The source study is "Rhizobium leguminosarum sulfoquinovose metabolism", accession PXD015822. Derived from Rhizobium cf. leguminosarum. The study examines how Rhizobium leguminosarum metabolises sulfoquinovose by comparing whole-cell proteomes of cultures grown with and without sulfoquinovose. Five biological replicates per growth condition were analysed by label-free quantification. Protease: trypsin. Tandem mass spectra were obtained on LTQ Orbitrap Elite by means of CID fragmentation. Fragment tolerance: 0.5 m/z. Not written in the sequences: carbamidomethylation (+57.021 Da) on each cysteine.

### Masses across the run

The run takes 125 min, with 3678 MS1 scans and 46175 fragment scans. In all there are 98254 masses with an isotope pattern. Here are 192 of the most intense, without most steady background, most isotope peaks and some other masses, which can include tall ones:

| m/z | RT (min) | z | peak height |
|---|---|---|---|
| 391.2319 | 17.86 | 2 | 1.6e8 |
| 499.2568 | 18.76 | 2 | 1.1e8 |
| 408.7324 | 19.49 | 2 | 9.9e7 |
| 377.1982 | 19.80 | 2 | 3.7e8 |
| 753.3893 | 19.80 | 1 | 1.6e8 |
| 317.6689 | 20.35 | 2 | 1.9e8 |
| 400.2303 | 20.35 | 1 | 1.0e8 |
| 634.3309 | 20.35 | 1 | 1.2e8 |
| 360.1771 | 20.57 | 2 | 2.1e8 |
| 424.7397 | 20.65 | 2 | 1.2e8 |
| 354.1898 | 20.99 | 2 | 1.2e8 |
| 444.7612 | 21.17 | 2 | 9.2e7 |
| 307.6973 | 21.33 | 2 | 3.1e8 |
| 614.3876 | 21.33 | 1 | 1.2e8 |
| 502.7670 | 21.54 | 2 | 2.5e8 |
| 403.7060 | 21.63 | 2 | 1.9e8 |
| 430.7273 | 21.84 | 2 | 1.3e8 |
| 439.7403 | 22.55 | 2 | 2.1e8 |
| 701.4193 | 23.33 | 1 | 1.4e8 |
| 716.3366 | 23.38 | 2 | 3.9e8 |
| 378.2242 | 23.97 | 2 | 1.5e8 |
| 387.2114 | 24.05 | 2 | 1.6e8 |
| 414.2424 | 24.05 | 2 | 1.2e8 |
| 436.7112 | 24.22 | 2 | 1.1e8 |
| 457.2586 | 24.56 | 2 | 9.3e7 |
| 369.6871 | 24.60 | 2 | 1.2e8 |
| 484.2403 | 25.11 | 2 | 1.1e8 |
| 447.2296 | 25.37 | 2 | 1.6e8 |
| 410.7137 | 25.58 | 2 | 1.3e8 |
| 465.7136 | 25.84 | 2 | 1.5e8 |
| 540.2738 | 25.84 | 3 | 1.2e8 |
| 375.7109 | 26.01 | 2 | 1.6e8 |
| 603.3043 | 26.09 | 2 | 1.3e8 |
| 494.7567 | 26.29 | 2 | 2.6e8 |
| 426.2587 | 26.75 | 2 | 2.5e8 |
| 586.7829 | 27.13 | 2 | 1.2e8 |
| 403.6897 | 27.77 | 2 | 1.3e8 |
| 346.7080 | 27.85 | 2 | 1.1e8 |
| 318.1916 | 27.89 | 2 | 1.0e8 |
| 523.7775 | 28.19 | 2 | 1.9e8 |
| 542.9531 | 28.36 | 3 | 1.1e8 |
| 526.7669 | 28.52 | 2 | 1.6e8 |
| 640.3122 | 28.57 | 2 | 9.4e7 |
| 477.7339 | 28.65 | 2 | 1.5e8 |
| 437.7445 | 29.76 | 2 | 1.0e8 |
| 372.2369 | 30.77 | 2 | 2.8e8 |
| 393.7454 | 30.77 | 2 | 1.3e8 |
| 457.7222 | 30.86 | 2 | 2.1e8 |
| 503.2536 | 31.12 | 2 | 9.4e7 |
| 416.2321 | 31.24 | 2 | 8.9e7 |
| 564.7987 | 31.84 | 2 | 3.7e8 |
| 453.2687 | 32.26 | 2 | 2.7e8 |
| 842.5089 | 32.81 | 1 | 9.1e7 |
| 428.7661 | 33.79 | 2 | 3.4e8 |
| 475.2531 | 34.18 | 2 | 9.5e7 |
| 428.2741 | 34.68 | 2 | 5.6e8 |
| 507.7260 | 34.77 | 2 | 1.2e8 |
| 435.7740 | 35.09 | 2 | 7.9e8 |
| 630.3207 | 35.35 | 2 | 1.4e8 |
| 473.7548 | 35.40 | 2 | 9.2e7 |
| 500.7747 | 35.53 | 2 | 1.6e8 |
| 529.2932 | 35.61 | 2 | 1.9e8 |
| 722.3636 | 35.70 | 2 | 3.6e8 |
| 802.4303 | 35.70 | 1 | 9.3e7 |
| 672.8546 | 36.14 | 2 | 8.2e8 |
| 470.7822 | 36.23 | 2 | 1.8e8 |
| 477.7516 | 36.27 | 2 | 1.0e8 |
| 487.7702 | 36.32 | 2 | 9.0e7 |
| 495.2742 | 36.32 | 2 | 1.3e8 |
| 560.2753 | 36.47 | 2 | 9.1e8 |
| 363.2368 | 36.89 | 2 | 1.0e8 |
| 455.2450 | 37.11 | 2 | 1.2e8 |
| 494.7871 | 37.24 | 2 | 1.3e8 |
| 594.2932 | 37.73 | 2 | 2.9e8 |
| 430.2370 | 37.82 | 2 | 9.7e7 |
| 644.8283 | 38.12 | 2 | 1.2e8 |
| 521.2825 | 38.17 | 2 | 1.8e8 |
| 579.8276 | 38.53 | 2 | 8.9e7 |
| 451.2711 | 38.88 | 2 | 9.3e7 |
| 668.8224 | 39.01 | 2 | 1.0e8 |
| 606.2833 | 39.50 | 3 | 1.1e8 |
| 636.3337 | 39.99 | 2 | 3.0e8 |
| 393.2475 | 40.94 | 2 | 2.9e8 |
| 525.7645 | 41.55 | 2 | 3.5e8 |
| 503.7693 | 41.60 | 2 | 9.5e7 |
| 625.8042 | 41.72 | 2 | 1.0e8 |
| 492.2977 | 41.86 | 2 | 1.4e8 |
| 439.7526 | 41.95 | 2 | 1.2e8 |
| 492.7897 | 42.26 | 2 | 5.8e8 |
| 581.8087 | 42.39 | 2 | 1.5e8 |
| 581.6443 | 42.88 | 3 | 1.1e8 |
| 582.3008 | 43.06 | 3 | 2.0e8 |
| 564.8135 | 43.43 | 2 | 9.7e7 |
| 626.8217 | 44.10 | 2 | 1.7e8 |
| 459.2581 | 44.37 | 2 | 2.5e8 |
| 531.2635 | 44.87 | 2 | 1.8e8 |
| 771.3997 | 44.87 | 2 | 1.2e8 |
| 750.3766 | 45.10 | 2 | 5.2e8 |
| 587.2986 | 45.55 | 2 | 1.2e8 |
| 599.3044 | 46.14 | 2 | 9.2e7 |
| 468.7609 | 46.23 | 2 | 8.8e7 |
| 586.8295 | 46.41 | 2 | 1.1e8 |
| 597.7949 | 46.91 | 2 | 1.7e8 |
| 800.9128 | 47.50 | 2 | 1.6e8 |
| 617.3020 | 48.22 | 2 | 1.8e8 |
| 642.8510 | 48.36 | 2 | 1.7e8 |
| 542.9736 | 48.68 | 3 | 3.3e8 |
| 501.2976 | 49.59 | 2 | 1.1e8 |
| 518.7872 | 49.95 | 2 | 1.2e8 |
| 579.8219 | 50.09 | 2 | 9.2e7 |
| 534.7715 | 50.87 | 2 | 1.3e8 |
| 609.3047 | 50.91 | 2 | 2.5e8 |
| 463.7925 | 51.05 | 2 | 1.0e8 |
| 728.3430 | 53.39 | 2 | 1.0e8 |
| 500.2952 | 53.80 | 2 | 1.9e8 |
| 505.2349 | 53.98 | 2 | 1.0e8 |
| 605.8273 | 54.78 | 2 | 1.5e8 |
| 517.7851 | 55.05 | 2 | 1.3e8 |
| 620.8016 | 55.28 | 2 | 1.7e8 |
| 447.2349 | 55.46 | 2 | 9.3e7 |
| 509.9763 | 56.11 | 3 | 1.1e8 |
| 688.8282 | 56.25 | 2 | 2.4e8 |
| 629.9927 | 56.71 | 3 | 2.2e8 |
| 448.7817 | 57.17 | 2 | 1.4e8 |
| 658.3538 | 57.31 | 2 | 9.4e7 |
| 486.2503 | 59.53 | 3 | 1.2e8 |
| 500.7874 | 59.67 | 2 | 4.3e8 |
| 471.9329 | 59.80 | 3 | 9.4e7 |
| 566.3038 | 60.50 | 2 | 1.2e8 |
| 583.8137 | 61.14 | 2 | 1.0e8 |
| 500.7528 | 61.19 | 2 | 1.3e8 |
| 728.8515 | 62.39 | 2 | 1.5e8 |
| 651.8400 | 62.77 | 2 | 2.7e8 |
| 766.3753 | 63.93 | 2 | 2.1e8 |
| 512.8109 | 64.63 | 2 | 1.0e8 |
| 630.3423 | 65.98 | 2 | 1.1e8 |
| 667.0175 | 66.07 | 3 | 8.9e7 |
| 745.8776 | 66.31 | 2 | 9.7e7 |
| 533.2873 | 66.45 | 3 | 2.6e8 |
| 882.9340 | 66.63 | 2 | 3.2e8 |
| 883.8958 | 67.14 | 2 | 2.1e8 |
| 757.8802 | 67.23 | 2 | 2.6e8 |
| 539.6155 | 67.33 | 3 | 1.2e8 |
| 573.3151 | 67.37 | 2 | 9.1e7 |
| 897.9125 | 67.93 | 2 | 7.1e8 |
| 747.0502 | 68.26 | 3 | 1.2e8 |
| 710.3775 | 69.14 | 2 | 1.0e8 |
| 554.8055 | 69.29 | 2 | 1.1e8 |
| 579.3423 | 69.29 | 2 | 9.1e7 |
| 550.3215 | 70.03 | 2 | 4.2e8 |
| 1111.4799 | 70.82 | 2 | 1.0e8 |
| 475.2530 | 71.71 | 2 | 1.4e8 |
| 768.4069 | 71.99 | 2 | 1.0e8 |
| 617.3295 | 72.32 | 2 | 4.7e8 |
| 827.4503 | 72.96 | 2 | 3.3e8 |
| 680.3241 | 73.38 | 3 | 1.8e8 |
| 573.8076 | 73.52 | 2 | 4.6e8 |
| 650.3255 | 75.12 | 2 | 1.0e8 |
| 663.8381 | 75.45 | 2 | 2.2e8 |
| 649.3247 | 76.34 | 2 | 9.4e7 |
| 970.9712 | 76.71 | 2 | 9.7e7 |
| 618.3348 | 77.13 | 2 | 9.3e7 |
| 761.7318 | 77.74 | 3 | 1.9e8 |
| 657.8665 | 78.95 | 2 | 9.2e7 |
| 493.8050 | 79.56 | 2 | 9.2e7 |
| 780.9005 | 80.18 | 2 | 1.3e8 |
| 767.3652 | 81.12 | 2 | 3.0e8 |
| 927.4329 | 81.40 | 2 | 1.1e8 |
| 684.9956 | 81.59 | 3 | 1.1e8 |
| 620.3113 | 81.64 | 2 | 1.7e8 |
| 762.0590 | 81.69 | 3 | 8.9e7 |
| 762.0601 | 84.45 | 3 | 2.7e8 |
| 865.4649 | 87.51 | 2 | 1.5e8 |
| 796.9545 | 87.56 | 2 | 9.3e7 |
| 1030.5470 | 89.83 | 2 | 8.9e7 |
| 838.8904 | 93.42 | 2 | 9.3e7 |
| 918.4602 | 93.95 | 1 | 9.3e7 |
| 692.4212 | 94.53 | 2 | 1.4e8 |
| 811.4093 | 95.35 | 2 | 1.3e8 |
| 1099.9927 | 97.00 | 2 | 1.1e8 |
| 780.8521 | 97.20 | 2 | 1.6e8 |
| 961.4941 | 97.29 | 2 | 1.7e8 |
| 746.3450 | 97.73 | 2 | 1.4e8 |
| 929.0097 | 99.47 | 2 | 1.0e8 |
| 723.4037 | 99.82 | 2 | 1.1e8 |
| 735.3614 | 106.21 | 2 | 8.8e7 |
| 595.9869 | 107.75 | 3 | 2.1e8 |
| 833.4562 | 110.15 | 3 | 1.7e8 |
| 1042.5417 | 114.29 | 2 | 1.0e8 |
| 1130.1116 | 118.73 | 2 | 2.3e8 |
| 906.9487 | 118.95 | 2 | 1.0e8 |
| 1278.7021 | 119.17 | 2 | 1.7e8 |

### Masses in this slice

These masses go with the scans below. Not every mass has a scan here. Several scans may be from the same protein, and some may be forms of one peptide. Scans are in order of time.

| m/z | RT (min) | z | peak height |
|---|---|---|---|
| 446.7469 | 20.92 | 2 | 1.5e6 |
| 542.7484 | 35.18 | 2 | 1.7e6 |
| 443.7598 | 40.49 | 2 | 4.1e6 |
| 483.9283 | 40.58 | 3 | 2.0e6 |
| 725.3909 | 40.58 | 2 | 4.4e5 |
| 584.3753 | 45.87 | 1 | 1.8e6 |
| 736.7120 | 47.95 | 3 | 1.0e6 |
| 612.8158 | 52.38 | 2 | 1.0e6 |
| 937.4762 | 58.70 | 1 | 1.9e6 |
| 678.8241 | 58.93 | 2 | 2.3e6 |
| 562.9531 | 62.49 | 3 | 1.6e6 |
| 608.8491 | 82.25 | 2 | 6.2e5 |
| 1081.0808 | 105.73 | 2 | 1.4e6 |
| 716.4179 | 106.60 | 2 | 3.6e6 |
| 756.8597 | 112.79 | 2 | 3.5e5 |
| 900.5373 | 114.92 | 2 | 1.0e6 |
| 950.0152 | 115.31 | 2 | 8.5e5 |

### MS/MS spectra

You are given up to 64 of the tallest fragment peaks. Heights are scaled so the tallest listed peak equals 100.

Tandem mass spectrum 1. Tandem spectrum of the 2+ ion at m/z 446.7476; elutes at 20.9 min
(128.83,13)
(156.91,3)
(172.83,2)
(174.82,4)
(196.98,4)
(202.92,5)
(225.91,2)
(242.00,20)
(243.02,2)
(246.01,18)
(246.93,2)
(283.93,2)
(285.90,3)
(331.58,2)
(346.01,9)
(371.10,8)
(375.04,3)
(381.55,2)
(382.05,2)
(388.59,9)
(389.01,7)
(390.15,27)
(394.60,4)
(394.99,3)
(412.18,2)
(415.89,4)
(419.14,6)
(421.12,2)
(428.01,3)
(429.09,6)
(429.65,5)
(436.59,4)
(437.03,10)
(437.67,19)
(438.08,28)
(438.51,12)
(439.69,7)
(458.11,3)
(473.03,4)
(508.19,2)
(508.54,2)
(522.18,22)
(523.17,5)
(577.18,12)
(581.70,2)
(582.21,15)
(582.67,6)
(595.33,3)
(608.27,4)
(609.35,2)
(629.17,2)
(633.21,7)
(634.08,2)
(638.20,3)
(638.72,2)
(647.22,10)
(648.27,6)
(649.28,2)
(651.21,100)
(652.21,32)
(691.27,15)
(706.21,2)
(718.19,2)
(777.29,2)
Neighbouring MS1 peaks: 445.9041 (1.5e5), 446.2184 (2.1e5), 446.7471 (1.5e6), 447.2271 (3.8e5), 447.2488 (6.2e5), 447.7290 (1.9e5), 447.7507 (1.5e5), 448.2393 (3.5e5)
Best match: LKEFEAR
Posterior probability: 0.99
Fragment annotation:
156.91: y_1-H2O+
242.00: b_2+
246.01: y_2+
371.10: b_3+
375.04: y_3+
390.15: y_6++
437.67: precursor-H2O++
522.18: y_4+
523.17: y_4+ iso1
629.17: b_5-H2O+
633.21: y_5-H2O+
647.22: b_5+
651.21: y_5+
652.21: y_5+ iso1

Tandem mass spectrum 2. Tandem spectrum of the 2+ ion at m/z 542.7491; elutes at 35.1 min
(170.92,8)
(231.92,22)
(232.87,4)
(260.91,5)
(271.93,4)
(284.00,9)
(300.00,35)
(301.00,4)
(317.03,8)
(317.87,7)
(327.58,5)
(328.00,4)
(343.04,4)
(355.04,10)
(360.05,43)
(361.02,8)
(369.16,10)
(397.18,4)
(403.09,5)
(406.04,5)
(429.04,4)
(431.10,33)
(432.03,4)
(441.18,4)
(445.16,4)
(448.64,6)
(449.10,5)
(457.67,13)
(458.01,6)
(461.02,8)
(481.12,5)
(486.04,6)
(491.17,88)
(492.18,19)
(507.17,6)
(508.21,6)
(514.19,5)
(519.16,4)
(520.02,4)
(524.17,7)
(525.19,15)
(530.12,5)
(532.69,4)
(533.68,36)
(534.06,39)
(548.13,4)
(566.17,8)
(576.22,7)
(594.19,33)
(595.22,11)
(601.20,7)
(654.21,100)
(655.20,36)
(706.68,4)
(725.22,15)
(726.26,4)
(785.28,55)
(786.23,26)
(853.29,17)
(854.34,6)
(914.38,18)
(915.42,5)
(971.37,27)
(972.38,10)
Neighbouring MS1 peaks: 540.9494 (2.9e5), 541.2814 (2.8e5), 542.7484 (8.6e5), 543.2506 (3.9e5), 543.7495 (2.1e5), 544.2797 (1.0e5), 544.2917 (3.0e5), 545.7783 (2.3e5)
Best match: LGEMYMQGR
Posterior probability: 0.99
Fragment annotation:
231.92: y_2+
300.00: b_3+
327.58: y_5++
343.04: y_3-NH3+
360.05: y_3+
361.02: y_3+ iso1
403.09: a_4+
431.10: b_4+
432.03: b_4+ iso1
457.67: y_7++
491.17: y_4+
492.18: y_4+ iso1
534.06: precursor-H2O++
566.17: a_5+
576.22: b_5-H2O+
594.19: b_5+
595.22: b_5+ iso1
654.21: y_5+
655.20: y_5+ iso1
725.22: b_6+
726.26: b_6+ iso1
785.28: y_6+
786.23: y_6+ iso1
853.29: b_7+
854.34: b_7+ iso1
914.38: y_7+
915.42: y_7+ iso1
971.37: y_8+
972.38: y_8+ iso1

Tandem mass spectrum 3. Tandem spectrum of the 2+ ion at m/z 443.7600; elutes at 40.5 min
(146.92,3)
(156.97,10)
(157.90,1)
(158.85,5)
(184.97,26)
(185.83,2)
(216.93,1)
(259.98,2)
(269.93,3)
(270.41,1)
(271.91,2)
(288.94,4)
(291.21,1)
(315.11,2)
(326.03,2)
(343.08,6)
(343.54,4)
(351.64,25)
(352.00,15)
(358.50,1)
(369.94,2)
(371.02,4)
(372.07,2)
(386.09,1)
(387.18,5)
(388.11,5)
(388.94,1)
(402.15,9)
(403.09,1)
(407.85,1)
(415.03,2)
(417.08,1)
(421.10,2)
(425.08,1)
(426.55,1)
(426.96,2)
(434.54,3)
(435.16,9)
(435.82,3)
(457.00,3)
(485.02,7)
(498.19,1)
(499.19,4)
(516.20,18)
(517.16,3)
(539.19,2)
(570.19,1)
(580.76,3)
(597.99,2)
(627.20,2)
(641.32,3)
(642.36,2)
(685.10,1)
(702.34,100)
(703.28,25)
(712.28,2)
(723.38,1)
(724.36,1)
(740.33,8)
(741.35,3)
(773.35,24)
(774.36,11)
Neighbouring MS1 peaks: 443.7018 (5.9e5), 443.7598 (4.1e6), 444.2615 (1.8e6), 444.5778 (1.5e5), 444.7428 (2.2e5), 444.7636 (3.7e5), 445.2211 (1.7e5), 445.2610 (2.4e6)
Best match: IAWQQLK
Posterior probability: 0.99
Fragment annotation:
146.92: y_1+
156.97: a_2+
184.97: b_2+
343.08: a_3+
351.64: y_5++
387.18: y_6++
388.11: y_3+
388.94: y_3+ iso1
516.20: y_4+
517.16: y_4+ iso1
627.20: b_5+
702.34: y_5+
703.28: y_5+ iso1
740.33: b_6+
741.35: b_6+ iso1
773.35: y_6+
774.36: y_6+ iso1

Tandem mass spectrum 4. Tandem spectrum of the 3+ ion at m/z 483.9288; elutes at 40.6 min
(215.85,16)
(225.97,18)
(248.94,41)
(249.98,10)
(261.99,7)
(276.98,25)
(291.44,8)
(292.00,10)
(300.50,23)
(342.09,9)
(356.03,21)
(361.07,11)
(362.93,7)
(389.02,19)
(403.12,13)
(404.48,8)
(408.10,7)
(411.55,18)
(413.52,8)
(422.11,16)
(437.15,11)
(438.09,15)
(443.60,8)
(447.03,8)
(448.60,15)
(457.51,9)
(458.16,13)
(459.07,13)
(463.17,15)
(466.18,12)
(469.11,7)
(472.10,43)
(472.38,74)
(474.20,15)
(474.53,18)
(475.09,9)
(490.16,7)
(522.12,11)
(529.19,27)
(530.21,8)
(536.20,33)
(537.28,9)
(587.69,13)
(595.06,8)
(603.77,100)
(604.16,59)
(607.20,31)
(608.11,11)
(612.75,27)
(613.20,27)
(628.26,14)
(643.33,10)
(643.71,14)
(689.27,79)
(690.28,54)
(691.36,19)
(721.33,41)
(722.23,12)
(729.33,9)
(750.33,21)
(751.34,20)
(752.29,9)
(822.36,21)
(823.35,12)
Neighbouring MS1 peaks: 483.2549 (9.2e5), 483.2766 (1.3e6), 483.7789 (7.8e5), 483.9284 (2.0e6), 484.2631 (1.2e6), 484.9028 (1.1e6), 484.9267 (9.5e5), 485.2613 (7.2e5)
Best match: PKPSFATNAFIEK
Posterior probability: 0.99
Fragment annotation:
225.97: b_2+
361.07: y_6++
389.02: y_3+
411.55: y_7++
422.11: b_8++
447.03: y_8++
458.16: b_9++
529.19: a_5+
536.20: y_4+
537.28: y_4+ iso1
587.69: b_11++
607.20: y_5+
608.11: y_5+ iso1
613.20: y_11++
628.26: b_6+
643.33: b_12-H2O++
721.33: y_6+
722.23: y_6+ iso1
729.33: b_7+
822.36: y_7+
823.35: y_7+ iso1

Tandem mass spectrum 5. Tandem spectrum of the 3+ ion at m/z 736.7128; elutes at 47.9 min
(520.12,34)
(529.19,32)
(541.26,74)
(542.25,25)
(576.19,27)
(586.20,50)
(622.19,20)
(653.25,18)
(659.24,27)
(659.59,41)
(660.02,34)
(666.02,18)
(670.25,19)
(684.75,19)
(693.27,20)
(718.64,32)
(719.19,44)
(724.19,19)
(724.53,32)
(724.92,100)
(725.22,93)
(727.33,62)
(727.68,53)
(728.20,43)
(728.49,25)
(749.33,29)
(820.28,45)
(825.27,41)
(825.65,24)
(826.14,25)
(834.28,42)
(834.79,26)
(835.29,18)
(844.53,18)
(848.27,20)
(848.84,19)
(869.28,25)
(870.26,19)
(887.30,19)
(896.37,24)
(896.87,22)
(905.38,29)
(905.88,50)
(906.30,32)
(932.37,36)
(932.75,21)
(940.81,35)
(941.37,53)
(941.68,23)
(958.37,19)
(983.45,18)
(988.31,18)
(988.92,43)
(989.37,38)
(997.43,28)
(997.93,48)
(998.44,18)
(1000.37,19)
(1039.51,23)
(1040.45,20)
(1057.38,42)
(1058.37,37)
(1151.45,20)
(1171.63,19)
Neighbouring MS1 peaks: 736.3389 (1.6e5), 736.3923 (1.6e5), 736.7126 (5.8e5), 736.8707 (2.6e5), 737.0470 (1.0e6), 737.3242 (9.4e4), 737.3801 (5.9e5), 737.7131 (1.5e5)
Best match: LTLANGETHTIGDGTGEPVVAR
Posterior probability: 0.99
Fragment annotation:
529.19: y_11++
541.26: y_5+
542.25: y_5+ iso1
576.19: b_11++
586.20: y_12++
653.25: y_6-NH3+ or b_13-H2O++
670.25: y_6+
727.33: y_7+
820.28: y_16++
834.28: b_17++
848.27: y_17++
905.88: y_18++
932.37: b_19++
941.37: y_19++
983.45: y_10-NH3+
997.93: y_20++
1000.37: y_10+
1057.38: y_11+
1151.45: b_11+

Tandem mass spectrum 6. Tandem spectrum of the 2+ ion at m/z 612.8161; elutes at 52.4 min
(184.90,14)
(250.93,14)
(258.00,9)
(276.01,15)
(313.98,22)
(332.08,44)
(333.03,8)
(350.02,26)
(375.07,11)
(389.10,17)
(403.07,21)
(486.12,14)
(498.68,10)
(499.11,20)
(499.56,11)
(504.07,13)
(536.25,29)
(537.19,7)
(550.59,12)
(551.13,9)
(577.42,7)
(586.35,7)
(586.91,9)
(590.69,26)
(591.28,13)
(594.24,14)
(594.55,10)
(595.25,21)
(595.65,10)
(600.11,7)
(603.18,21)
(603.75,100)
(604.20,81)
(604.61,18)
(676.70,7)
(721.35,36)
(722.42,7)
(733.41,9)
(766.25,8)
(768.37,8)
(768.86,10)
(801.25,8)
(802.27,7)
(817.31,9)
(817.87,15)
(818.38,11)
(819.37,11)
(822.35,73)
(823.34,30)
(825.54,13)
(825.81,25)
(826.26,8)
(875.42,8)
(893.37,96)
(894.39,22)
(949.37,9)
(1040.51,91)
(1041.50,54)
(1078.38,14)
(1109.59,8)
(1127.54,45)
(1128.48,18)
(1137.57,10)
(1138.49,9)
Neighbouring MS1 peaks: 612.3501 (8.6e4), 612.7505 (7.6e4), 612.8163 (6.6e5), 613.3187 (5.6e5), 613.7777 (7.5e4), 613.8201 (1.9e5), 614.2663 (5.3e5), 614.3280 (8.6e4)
Relative to scan 4, the neutral mass is about 225.15 Da lighter. Shared peaks include that scan's y_3+, y_4+, y_6+ and y_7+. Shifted by that mass: that scan's b_6+ to 403.07 (b_4+ here), b_7+ to 504.07 (b_5+ here).
Best match: PSFATNAFIEK
Posterior probability: 0.99
Fragment annotation:
184.90: b_2+
276.01: y_2+
313.98: b_3-H2O+
332.08: b_3+
375.07: a_4+
389.10: y_3+
403.07: b_4+
486.12: b_5-H2O+
504.07: b_5+
536.25: y_4+
537.19: y_4+ iso1
600.11: b_6-H2O+
603.75: precursor-H2O++
721.35: y_6+
722.42: y_6+ iso1
818.38: b_8-H2O+
822.35: y_7+
823.34: y_7+ iso1
875.42: y_8-H2O+
893.37: y_8+
894.39: y_8+ iso1
949.37: b_9+
1040.51: y_9+
1041.50: y_9+ iso1
1078.38: b_10+
1109.59: y_10-H2O+
1127.54: y_10+
1128.48: y_10+ iso1

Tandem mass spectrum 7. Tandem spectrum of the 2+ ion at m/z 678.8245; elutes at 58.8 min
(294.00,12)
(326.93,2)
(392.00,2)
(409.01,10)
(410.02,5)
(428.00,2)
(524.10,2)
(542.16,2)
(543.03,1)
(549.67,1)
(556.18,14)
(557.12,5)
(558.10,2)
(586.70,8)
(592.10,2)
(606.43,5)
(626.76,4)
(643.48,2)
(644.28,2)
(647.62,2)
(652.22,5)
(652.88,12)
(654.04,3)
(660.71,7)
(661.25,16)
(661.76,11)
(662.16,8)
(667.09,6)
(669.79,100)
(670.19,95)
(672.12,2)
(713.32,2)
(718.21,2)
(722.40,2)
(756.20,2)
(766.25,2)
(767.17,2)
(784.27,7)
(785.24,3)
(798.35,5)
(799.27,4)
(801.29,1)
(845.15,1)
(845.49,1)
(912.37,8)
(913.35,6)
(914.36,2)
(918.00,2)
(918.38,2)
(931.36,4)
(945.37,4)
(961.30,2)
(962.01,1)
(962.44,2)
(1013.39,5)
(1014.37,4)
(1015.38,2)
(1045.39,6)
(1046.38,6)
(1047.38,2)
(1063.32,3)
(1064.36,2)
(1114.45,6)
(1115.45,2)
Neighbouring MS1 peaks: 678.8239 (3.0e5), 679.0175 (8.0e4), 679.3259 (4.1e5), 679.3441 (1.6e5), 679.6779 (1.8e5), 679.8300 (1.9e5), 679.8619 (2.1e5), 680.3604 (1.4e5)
Best match: QNTTNEIFDFK
Posterior probability: 0.99
Fragment annotation:
294.00: y_2+
392.00: y_3-NH3+
409.01: y_3+
428.00: b_4-NH3+
542.16: b_5-NH3+
556.18: y_4+
557.12: y_4+ iso1
652.22: y_5-NH3+
669.79: precursor-H2O++
784.27: b_7-NH3+
785.24: b_7-NH3+ iso1
798.35: y_6+
801.29: b_7+
912.37: y_7+
931.36: b_8-NH3+
1013.39: y_8+
1014.37: y_8+ iso1
1045.39: b_9-H2O+
1046.38: b_9-NH3+
1047.38: b_9-NH3+ iso1
1063.32: b_9+
1064.36: b_9+ iso1
1114.45: y_9+
1115.45: y_9+ iso1

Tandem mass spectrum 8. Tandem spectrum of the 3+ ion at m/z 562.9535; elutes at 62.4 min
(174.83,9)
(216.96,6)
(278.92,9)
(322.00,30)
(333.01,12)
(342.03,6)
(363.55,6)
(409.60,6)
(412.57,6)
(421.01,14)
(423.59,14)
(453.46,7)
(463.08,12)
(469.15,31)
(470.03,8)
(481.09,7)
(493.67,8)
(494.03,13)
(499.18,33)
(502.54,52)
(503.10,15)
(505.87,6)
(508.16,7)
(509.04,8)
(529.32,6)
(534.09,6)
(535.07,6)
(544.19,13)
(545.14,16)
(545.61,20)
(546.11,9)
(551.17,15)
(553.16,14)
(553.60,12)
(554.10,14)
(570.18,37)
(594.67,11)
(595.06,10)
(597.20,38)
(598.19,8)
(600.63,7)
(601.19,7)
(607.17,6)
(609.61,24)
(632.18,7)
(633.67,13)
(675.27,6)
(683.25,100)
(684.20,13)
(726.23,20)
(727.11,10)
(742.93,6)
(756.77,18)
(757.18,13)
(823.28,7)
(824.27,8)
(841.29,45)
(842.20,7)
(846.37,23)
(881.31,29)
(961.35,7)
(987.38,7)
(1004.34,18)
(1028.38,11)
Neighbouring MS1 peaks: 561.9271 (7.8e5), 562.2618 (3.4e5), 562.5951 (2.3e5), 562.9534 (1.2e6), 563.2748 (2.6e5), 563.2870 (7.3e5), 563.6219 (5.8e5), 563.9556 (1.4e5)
Best match: KAEAVALYDEQFFR
Posterior probability: 0.99
Fragment annotation:
322.00: y_2+
342.03: b_7++
363.55: y_5++
423.59: b_8++
469.15: y_3+
470.03: y_3+ iso1
493.67: y_7-H2O++
499.18: b_5+
502.54: y_7++
545.61: b_10++
553.16: b_6-NH3+
570.18: b_6+
594.67: y_9++
597.20: y_4+
598.19: y_4+ iso1
609.61: b_11++
683.25: b_12++ or b_7+
726.23: y_5+
727.11: y_5+ iso1
756.77: b_13++
823.28: y_6-H2O+
824.27: y_6-NH3+
841.29: y_6+
842.20: y_6+ iso1
846.37: b_8+
961.35: b_9+
987.38: y_7-NH3+
1004.34: y_7+

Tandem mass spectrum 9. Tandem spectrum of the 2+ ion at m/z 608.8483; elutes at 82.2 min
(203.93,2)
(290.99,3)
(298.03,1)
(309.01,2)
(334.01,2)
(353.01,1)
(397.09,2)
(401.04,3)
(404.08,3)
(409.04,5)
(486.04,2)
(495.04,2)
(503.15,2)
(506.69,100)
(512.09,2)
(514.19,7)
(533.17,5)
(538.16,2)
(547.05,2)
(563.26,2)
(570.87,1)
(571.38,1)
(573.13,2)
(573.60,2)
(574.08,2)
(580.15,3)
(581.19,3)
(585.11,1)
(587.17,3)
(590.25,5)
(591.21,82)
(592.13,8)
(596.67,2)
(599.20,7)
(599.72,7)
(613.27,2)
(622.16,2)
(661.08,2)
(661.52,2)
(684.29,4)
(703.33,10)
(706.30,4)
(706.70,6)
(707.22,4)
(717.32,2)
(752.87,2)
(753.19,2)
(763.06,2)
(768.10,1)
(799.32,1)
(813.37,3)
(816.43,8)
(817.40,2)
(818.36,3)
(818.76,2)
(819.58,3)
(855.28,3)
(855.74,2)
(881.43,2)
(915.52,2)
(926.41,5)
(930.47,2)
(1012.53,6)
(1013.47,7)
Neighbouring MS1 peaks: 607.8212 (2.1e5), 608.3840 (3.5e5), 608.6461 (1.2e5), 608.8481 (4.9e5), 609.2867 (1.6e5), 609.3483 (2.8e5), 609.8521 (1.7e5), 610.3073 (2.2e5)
Best match: GFPVIVAELSGK
Posterior probability: 0.99
Fragment annotation:
290.99: y_3+
401.04: b_4+
404.08: y_4+
506.69: y_10++
514.19: b_5+
533.17: y_5+
587.17: y_6-NH3+
599.72: precursor-H2O++
684.29: b_7+
703.33: y_7+
813.37: b_8+
816.43: y_8+
817.40: y_8+ iso1
915.52: y_9+
926.41: b_9+
1012.53: y_10+
1013.47: b_10+

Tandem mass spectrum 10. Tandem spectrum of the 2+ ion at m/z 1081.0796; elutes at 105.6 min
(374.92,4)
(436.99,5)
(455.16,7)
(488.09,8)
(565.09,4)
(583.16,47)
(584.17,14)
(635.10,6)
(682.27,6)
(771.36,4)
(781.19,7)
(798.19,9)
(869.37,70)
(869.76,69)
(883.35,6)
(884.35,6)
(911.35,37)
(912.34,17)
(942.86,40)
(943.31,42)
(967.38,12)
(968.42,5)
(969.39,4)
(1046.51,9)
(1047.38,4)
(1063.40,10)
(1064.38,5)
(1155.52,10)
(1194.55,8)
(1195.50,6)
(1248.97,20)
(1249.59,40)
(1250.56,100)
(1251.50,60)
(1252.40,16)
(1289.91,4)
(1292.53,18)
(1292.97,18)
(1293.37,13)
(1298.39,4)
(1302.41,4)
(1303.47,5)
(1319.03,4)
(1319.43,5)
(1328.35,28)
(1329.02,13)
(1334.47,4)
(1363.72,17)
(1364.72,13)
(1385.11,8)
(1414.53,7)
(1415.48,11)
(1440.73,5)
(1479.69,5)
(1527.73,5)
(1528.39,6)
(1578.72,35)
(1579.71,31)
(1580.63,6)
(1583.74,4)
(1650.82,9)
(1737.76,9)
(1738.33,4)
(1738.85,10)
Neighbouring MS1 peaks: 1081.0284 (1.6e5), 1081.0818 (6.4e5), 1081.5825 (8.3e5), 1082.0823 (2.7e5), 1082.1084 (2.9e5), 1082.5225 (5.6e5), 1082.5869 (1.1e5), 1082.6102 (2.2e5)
Best match: YIFPGGYIPSVGEVVPPLEK
Posterior probability: 0.99
Fragment annotation:
583.16: y_5+
584.17: y_5+ iso1
635.10: b_6+
682.27: y_6+
798.19: b_7+
869.37: y_17++
883.35: a_8+
911.35: b_8+
912.34: b_8+ iso1
943.31: y_18++
967.38: y_9+
968.42: y_9+ iso1
1194.55: b_11+
1195.50: b_11+ iso1
1250.56: y_12+
1363.72: y_13+
1364.72: y_13+ iso1
1479.69: b_14+
1578.72: b_15+
1579.71: b_15+ iso1
1583.74: y_15+
1737.76: y_17+

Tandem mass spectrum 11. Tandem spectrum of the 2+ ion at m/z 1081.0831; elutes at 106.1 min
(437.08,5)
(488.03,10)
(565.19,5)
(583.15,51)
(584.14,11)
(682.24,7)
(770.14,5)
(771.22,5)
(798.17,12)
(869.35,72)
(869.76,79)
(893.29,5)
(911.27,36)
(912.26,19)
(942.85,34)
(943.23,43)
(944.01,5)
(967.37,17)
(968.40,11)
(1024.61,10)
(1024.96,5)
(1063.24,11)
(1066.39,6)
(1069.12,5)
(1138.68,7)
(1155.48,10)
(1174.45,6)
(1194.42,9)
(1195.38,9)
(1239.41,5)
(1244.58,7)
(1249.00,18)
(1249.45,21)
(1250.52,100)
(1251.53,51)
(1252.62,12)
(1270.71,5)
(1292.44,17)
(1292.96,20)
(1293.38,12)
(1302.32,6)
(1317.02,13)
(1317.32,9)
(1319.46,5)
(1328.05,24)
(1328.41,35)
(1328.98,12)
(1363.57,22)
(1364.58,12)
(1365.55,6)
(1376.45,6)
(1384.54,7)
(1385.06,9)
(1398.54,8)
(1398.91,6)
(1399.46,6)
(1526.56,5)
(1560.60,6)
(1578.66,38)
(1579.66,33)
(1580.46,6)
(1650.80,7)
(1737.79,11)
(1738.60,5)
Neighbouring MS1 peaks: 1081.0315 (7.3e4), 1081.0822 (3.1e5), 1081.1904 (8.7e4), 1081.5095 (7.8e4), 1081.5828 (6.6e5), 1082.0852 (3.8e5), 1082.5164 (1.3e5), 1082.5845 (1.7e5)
Same precursor as scan 10. The peaks in common include scan 10's y_5+, y_6+, y_9+, y_12+, y_13+, y_17+, y_17++ and y_18++.
Best match: YIFPGGYIPSVGEVVPPLEK
Posterior probability: 0.99
Fragment annotation:
565.19: y_5-H2O+
583.15: y_5+
584.14: y_5+ iso1
682.24: y_6+
770.14: a_7+
798.17: b_7+
869.76: y_17++
911.27: b_8+
912.26: b_8+ iso1
943.23: y_18++
967.37: y_9+
968.40: y_9+ iso1
1066.39: y_10+
1194.42: b_11+
1250.52: y_12+
1363.57: y_13+
1364.58: y_13+ iso1
1526.56: y_14+
1560.60: b_15-H2O+
1578.66: b_15+
1579.66: b_15+ iso1
1737.79: y_17+
1738.60: y_17+ iso1

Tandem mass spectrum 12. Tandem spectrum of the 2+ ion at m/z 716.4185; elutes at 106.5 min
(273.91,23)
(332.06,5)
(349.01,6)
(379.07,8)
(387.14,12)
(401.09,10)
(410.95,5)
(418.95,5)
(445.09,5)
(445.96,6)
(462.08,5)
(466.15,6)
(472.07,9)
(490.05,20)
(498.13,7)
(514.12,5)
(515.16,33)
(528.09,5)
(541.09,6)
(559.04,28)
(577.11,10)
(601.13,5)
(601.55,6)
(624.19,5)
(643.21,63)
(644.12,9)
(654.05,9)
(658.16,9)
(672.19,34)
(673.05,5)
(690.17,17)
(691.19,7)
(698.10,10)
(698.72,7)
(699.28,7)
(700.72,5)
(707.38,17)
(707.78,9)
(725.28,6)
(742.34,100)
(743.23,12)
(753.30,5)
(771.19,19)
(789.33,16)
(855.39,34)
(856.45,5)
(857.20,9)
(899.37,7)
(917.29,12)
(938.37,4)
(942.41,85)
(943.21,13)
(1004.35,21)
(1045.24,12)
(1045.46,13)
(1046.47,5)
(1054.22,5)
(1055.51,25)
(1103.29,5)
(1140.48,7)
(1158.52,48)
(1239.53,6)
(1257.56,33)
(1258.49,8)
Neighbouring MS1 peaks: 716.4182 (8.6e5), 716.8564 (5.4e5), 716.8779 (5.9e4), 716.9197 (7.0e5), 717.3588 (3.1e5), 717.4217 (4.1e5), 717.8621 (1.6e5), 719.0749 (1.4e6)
Best match: ASAFLSIVQQIVR
Posterior probability: 0.99
Fragment annotation:
273.91: y_2+
349.01: a_4+
387.14: y_3+
462.08: a_5+
472.07: b_5-H2O+
490.05: b_5+
498.13: y_4-NH3+
515.16: y_4+
528.09: y_9++
559.04: b_6-H2O+
577.11: b_6+
643.21: y_5+
644.12: y_5+ iso1
672.19: b_7-H2O+
673.05: b_7-H2O+ iso1
690.17: b_7+
691.19: b_7+ iso1
707.38: precursor-H2O++
725.28: y_6-NH3+
742.34: y_6+
743.23: y_6+ iso1
771.19: b_8-H2O+
789.33: b_8+
855.39: y_7+
856.45: y_7+ iso1
899.37: b_9-H2O+
917.29: b_9+
942.41: y_8+
943.21: y_8+ iso1
1045.46: b_10+
1046.47: b_10+ iso1
1055.51: y_9+
1140.48: b_11-H2O+
1158.52: b_11+
1239.53: b_12-H2O+
1257.56: b_12+
1258.49: b_12+ iso1

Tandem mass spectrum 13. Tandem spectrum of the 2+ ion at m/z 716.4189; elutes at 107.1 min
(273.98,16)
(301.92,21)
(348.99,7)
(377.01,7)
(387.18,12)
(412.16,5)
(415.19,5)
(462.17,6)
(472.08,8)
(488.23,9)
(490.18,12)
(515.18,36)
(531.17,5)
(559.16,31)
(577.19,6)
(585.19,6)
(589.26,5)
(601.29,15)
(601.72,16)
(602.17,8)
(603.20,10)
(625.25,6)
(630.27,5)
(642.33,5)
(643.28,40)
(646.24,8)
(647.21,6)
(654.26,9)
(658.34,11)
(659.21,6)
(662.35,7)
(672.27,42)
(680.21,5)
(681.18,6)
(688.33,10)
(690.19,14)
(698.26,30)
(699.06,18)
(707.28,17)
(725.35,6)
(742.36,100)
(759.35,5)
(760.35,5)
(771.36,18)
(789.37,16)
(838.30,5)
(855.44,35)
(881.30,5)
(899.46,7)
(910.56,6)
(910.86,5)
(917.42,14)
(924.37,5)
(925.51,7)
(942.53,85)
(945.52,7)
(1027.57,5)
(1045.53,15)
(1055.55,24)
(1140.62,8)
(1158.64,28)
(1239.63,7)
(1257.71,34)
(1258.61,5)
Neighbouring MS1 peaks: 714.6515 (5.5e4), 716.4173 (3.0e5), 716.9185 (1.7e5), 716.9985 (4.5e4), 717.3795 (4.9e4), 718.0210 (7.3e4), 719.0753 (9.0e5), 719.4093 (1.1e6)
The same precursor as scan 12. The peaks in common include that scan's y_2+, y_3+, y_4+, y_5+, y_6+, y_7+, y_8+ and y_9+.
Best match: ASAFLSIVQQIVR
Posterior probability: 0.99
Fragment annotation:
273.98: y_2+
377.01: b_4+
387.18: y_3+
462.17: a_5+
472.08: b_5-H2O+
490.18: b_5+
515.18: y_4+
559.16: b_6-H2O+
577.19: b_6+
601.72: y_10++
625.25: y_5-H2O+
643.28: y_5+
662.35: a_7+
672.27: b_7-H2O+
690.19: b_7+
707.28: precursor-H2O++
725.35: y_6-NH3+
742.36: y_6+
771.36: b_8-H2O+
789.37: b_8+
855.44: y_7+
899.46: b_9-H2O+
917.42: b_9+
924.37: y_8-H2O+
925.51: y_8-NH3+
942.53: y_8+
1027.57: b_10-H2O+
1045.53: b_10+
1055.55: y_9+
1140.62: b_11-H2O+
1158.64: b_11+
1239.63: b_12-H2O+
1257.71: b_12+
1258.61: b_12+ iso1

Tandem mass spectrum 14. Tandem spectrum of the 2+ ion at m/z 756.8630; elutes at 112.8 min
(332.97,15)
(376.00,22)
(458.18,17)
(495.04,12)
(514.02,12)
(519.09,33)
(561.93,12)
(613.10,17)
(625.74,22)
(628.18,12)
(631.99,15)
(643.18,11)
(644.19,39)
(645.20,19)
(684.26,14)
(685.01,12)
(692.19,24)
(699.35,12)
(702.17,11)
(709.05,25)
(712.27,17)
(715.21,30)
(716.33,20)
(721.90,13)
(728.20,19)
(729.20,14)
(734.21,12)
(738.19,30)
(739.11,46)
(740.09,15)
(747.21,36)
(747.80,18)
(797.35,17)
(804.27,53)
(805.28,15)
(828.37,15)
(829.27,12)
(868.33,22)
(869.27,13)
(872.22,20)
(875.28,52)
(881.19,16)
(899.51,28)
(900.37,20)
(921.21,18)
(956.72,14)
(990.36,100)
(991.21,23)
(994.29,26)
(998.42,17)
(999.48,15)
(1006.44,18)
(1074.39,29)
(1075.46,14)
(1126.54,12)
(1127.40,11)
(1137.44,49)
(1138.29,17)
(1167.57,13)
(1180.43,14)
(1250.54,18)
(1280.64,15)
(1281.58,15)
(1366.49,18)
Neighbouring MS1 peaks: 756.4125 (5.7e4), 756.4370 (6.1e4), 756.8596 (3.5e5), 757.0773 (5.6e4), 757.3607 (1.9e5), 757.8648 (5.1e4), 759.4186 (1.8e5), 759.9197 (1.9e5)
Best match: FDLFDAGDIWWK
Posterior probability: 0.50
Alternatives: FDIFDAGDIWWK (prob. 0.50)
Leucine and isoleucine cannot be told apart here.
Fragment annotation (best match):
332.97: y_2+
376.00: b_3+
495.04: a_4+
519.09: y_3+
625.74: y_10++
709.05: b_6+
747.21: y_5+
747.80: precursor-H2O++
804.27: y_6+
805.28: y_6+ iso1
875.28: y_7+
881.19: b_8+
990.36: y_8+
991.21: y_8+ iso1
994.29: b_9+
1137.44: y_9+
1138.29: y_9+ iso1
1180.43: b_10+
1250.54: y_10+
1366.49: b_11+

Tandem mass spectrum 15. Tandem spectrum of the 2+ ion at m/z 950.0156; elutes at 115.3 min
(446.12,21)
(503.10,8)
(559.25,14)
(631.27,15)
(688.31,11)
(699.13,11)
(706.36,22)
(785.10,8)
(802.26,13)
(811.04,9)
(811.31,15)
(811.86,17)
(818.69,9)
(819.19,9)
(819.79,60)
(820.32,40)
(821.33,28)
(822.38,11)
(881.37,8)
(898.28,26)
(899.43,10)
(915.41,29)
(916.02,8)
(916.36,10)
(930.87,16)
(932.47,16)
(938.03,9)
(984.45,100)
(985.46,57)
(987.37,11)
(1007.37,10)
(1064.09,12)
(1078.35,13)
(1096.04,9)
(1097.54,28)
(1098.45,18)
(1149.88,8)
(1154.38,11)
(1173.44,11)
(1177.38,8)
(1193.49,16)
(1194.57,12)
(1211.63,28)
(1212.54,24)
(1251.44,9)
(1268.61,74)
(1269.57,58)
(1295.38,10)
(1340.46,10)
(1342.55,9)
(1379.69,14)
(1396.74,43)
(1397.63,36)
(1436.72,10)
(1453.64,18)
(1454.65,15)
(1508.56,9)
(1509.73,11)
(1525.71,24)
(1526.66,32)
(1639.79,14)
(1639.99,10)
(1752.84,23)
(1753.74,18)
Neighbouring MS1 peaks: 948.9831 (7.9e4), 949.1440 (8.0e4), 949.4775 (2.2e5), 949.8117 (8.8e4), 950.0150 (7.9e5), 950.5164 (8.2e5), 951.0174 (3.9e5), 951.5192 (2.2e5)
Best match: FILEQGNIYDFLSLVK
Posterior probability: 0.99
Fragment annotation:
446.12: y_4+
503.10: b_4+
559.25: y_5+
631.27: b_5+
688.31: b_6+
706.36: y_6+
802.26: b_7+
811.04: y_14-H2O++
819.79: y_14++
915.41: b_8+
984.45: y_8+
985.46: y_8+ iso1
1078.35: b_9+
1097.54: y_9+
1098.45: y_9+ iso1
1193.49: b_10+
1211.63: y_10+
1212.54: y_10+ iso1
1268.61: y_11+
1269.57: y_11+ iso1
1340.46: b_11+
1379.69: y_12-NH3+
1396.74: y_12+
1397.63: y_12+ iso1
1436.72: b_12-NH3+
1453.64: b_12+
1454.65: b_12+ iso1
1525.71: y_13+
1752.84: b_15+
1753.74: b_15+ iso1

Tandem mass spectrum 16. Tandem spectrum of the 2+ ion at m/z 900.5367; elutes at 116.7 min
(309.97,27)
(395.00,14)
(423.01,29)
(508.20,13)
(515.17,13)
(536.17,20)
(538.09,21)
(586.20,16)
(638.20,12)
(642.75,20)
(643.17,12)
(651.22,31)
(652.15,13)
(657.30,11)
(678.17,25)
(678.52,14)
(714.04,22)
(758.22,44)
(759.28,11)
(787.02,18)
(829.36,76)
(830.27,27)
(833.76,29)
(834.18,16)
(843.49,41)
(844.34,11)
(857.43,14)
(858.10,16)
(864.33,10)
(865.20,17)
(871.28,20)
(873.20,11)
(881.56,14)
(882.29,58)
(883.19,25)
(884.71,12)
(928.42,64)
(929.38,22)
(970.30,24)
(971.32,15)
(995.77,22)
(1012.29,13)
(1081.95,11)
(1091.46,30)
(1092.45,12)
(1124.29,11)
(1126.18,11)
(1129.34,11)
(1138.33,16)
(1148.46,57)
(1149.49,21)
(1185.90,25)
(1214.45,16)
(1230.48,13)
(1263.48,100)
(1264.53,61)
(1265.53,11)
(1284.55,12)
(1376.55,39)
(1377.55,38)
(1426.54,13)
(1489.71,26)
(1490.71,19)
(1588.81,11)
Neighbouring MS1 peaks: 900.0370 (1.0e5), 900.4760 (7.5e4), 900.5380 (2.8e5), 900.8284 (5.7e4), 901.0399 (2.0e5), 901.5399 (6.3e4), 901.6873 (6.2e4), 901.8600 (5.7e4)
Best match: none found

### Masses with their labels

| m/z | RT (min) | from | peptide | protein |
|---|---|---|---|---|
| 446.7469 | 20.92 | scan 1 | LKEFEAR | Class I SAM-dependent methyltransferase (A0A7Y2R9S0) |
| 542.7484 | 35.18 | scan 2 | LGEMYMQGR | Class I SAM-dependent methyltransferase (A0A7Y2R9S0) |
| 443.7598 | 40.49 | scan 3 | IAWQQLK | Class I SAM-dependent methyltransferase (A0A7Y2R9S0) |
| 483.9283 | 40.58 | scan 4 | PKPSFATNAFIEK | Class I SAM-dependent methyltransferase (A0A7Y2R9S0) |
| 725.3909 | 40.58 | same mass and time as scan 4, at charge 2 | PKPSFATNAFIEK | Class I SAM-dependent methyltransferase (A0A7Y2R9S0) |
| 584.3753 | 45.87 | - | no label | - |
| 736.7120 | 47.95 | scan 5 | LTLANGETHTIGDGTGEPVVAR | Class I SAM-dependent methyltransferase (A0A7Y2R9S0) |
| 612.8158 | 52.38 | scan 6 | PSFATNAFIEK | Class I SAM-dependent methyltransferase (A0A7Y2R9S0) |
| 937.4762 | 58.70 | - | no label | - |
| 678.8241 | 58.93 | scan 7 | QNTTNEIFDFK | Class I SAM-dependent methyltransferase (A0A7Y2R9S0) |
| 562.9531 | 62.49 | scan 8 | KAEAVALYDEQFFR | Class I SAM-dependent methyltransferase (A0A7Y2R9S0) |
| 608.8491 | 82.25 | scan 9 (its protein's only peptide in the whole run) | GFPVIVAELSGK | N-acetyltransferase (A0AAJ1EJ67) (rests on one peptide) |
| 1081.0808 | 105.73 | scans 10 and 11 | YIFPGGYIPSVGEVVPPLEK | Class I SAM-dependent methyltransferase (A0A7Y2R9S0) |
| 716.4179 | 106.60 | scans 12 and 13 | ASAFLSIVQQIVR | Class I SAM-dependent methyltransferase (A0A7Y2R9S0) |
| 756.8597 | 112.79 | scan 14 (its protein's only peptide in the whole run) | FDLFDAGDIWWK (I or L uncertain) | HTH-type transcriptional regulator TtuA (A0AAE2ML08) (rests on one peptide) |
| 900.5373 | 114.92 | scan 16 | no label | - |
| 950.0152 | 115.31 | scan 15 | FILEQGNIYDFLSLVK | Class I SAM-dependent methyltransferase (A0A7Y2R9S0) |

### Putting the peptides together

- Scans 1, 2, 3, 4, 5, 6, 7, 8, 10, 11, 12, 13 and 15: 11 peptides of Class I SAM-dependent methyltransferase (HLI17_27550, A0A7Y2R9S0, Rhizobium laguerreae). These scans cover residues 2-14, 20-41, 59-94, 103-109, 283-315, 345-358 and 404-410 of its 419 residues.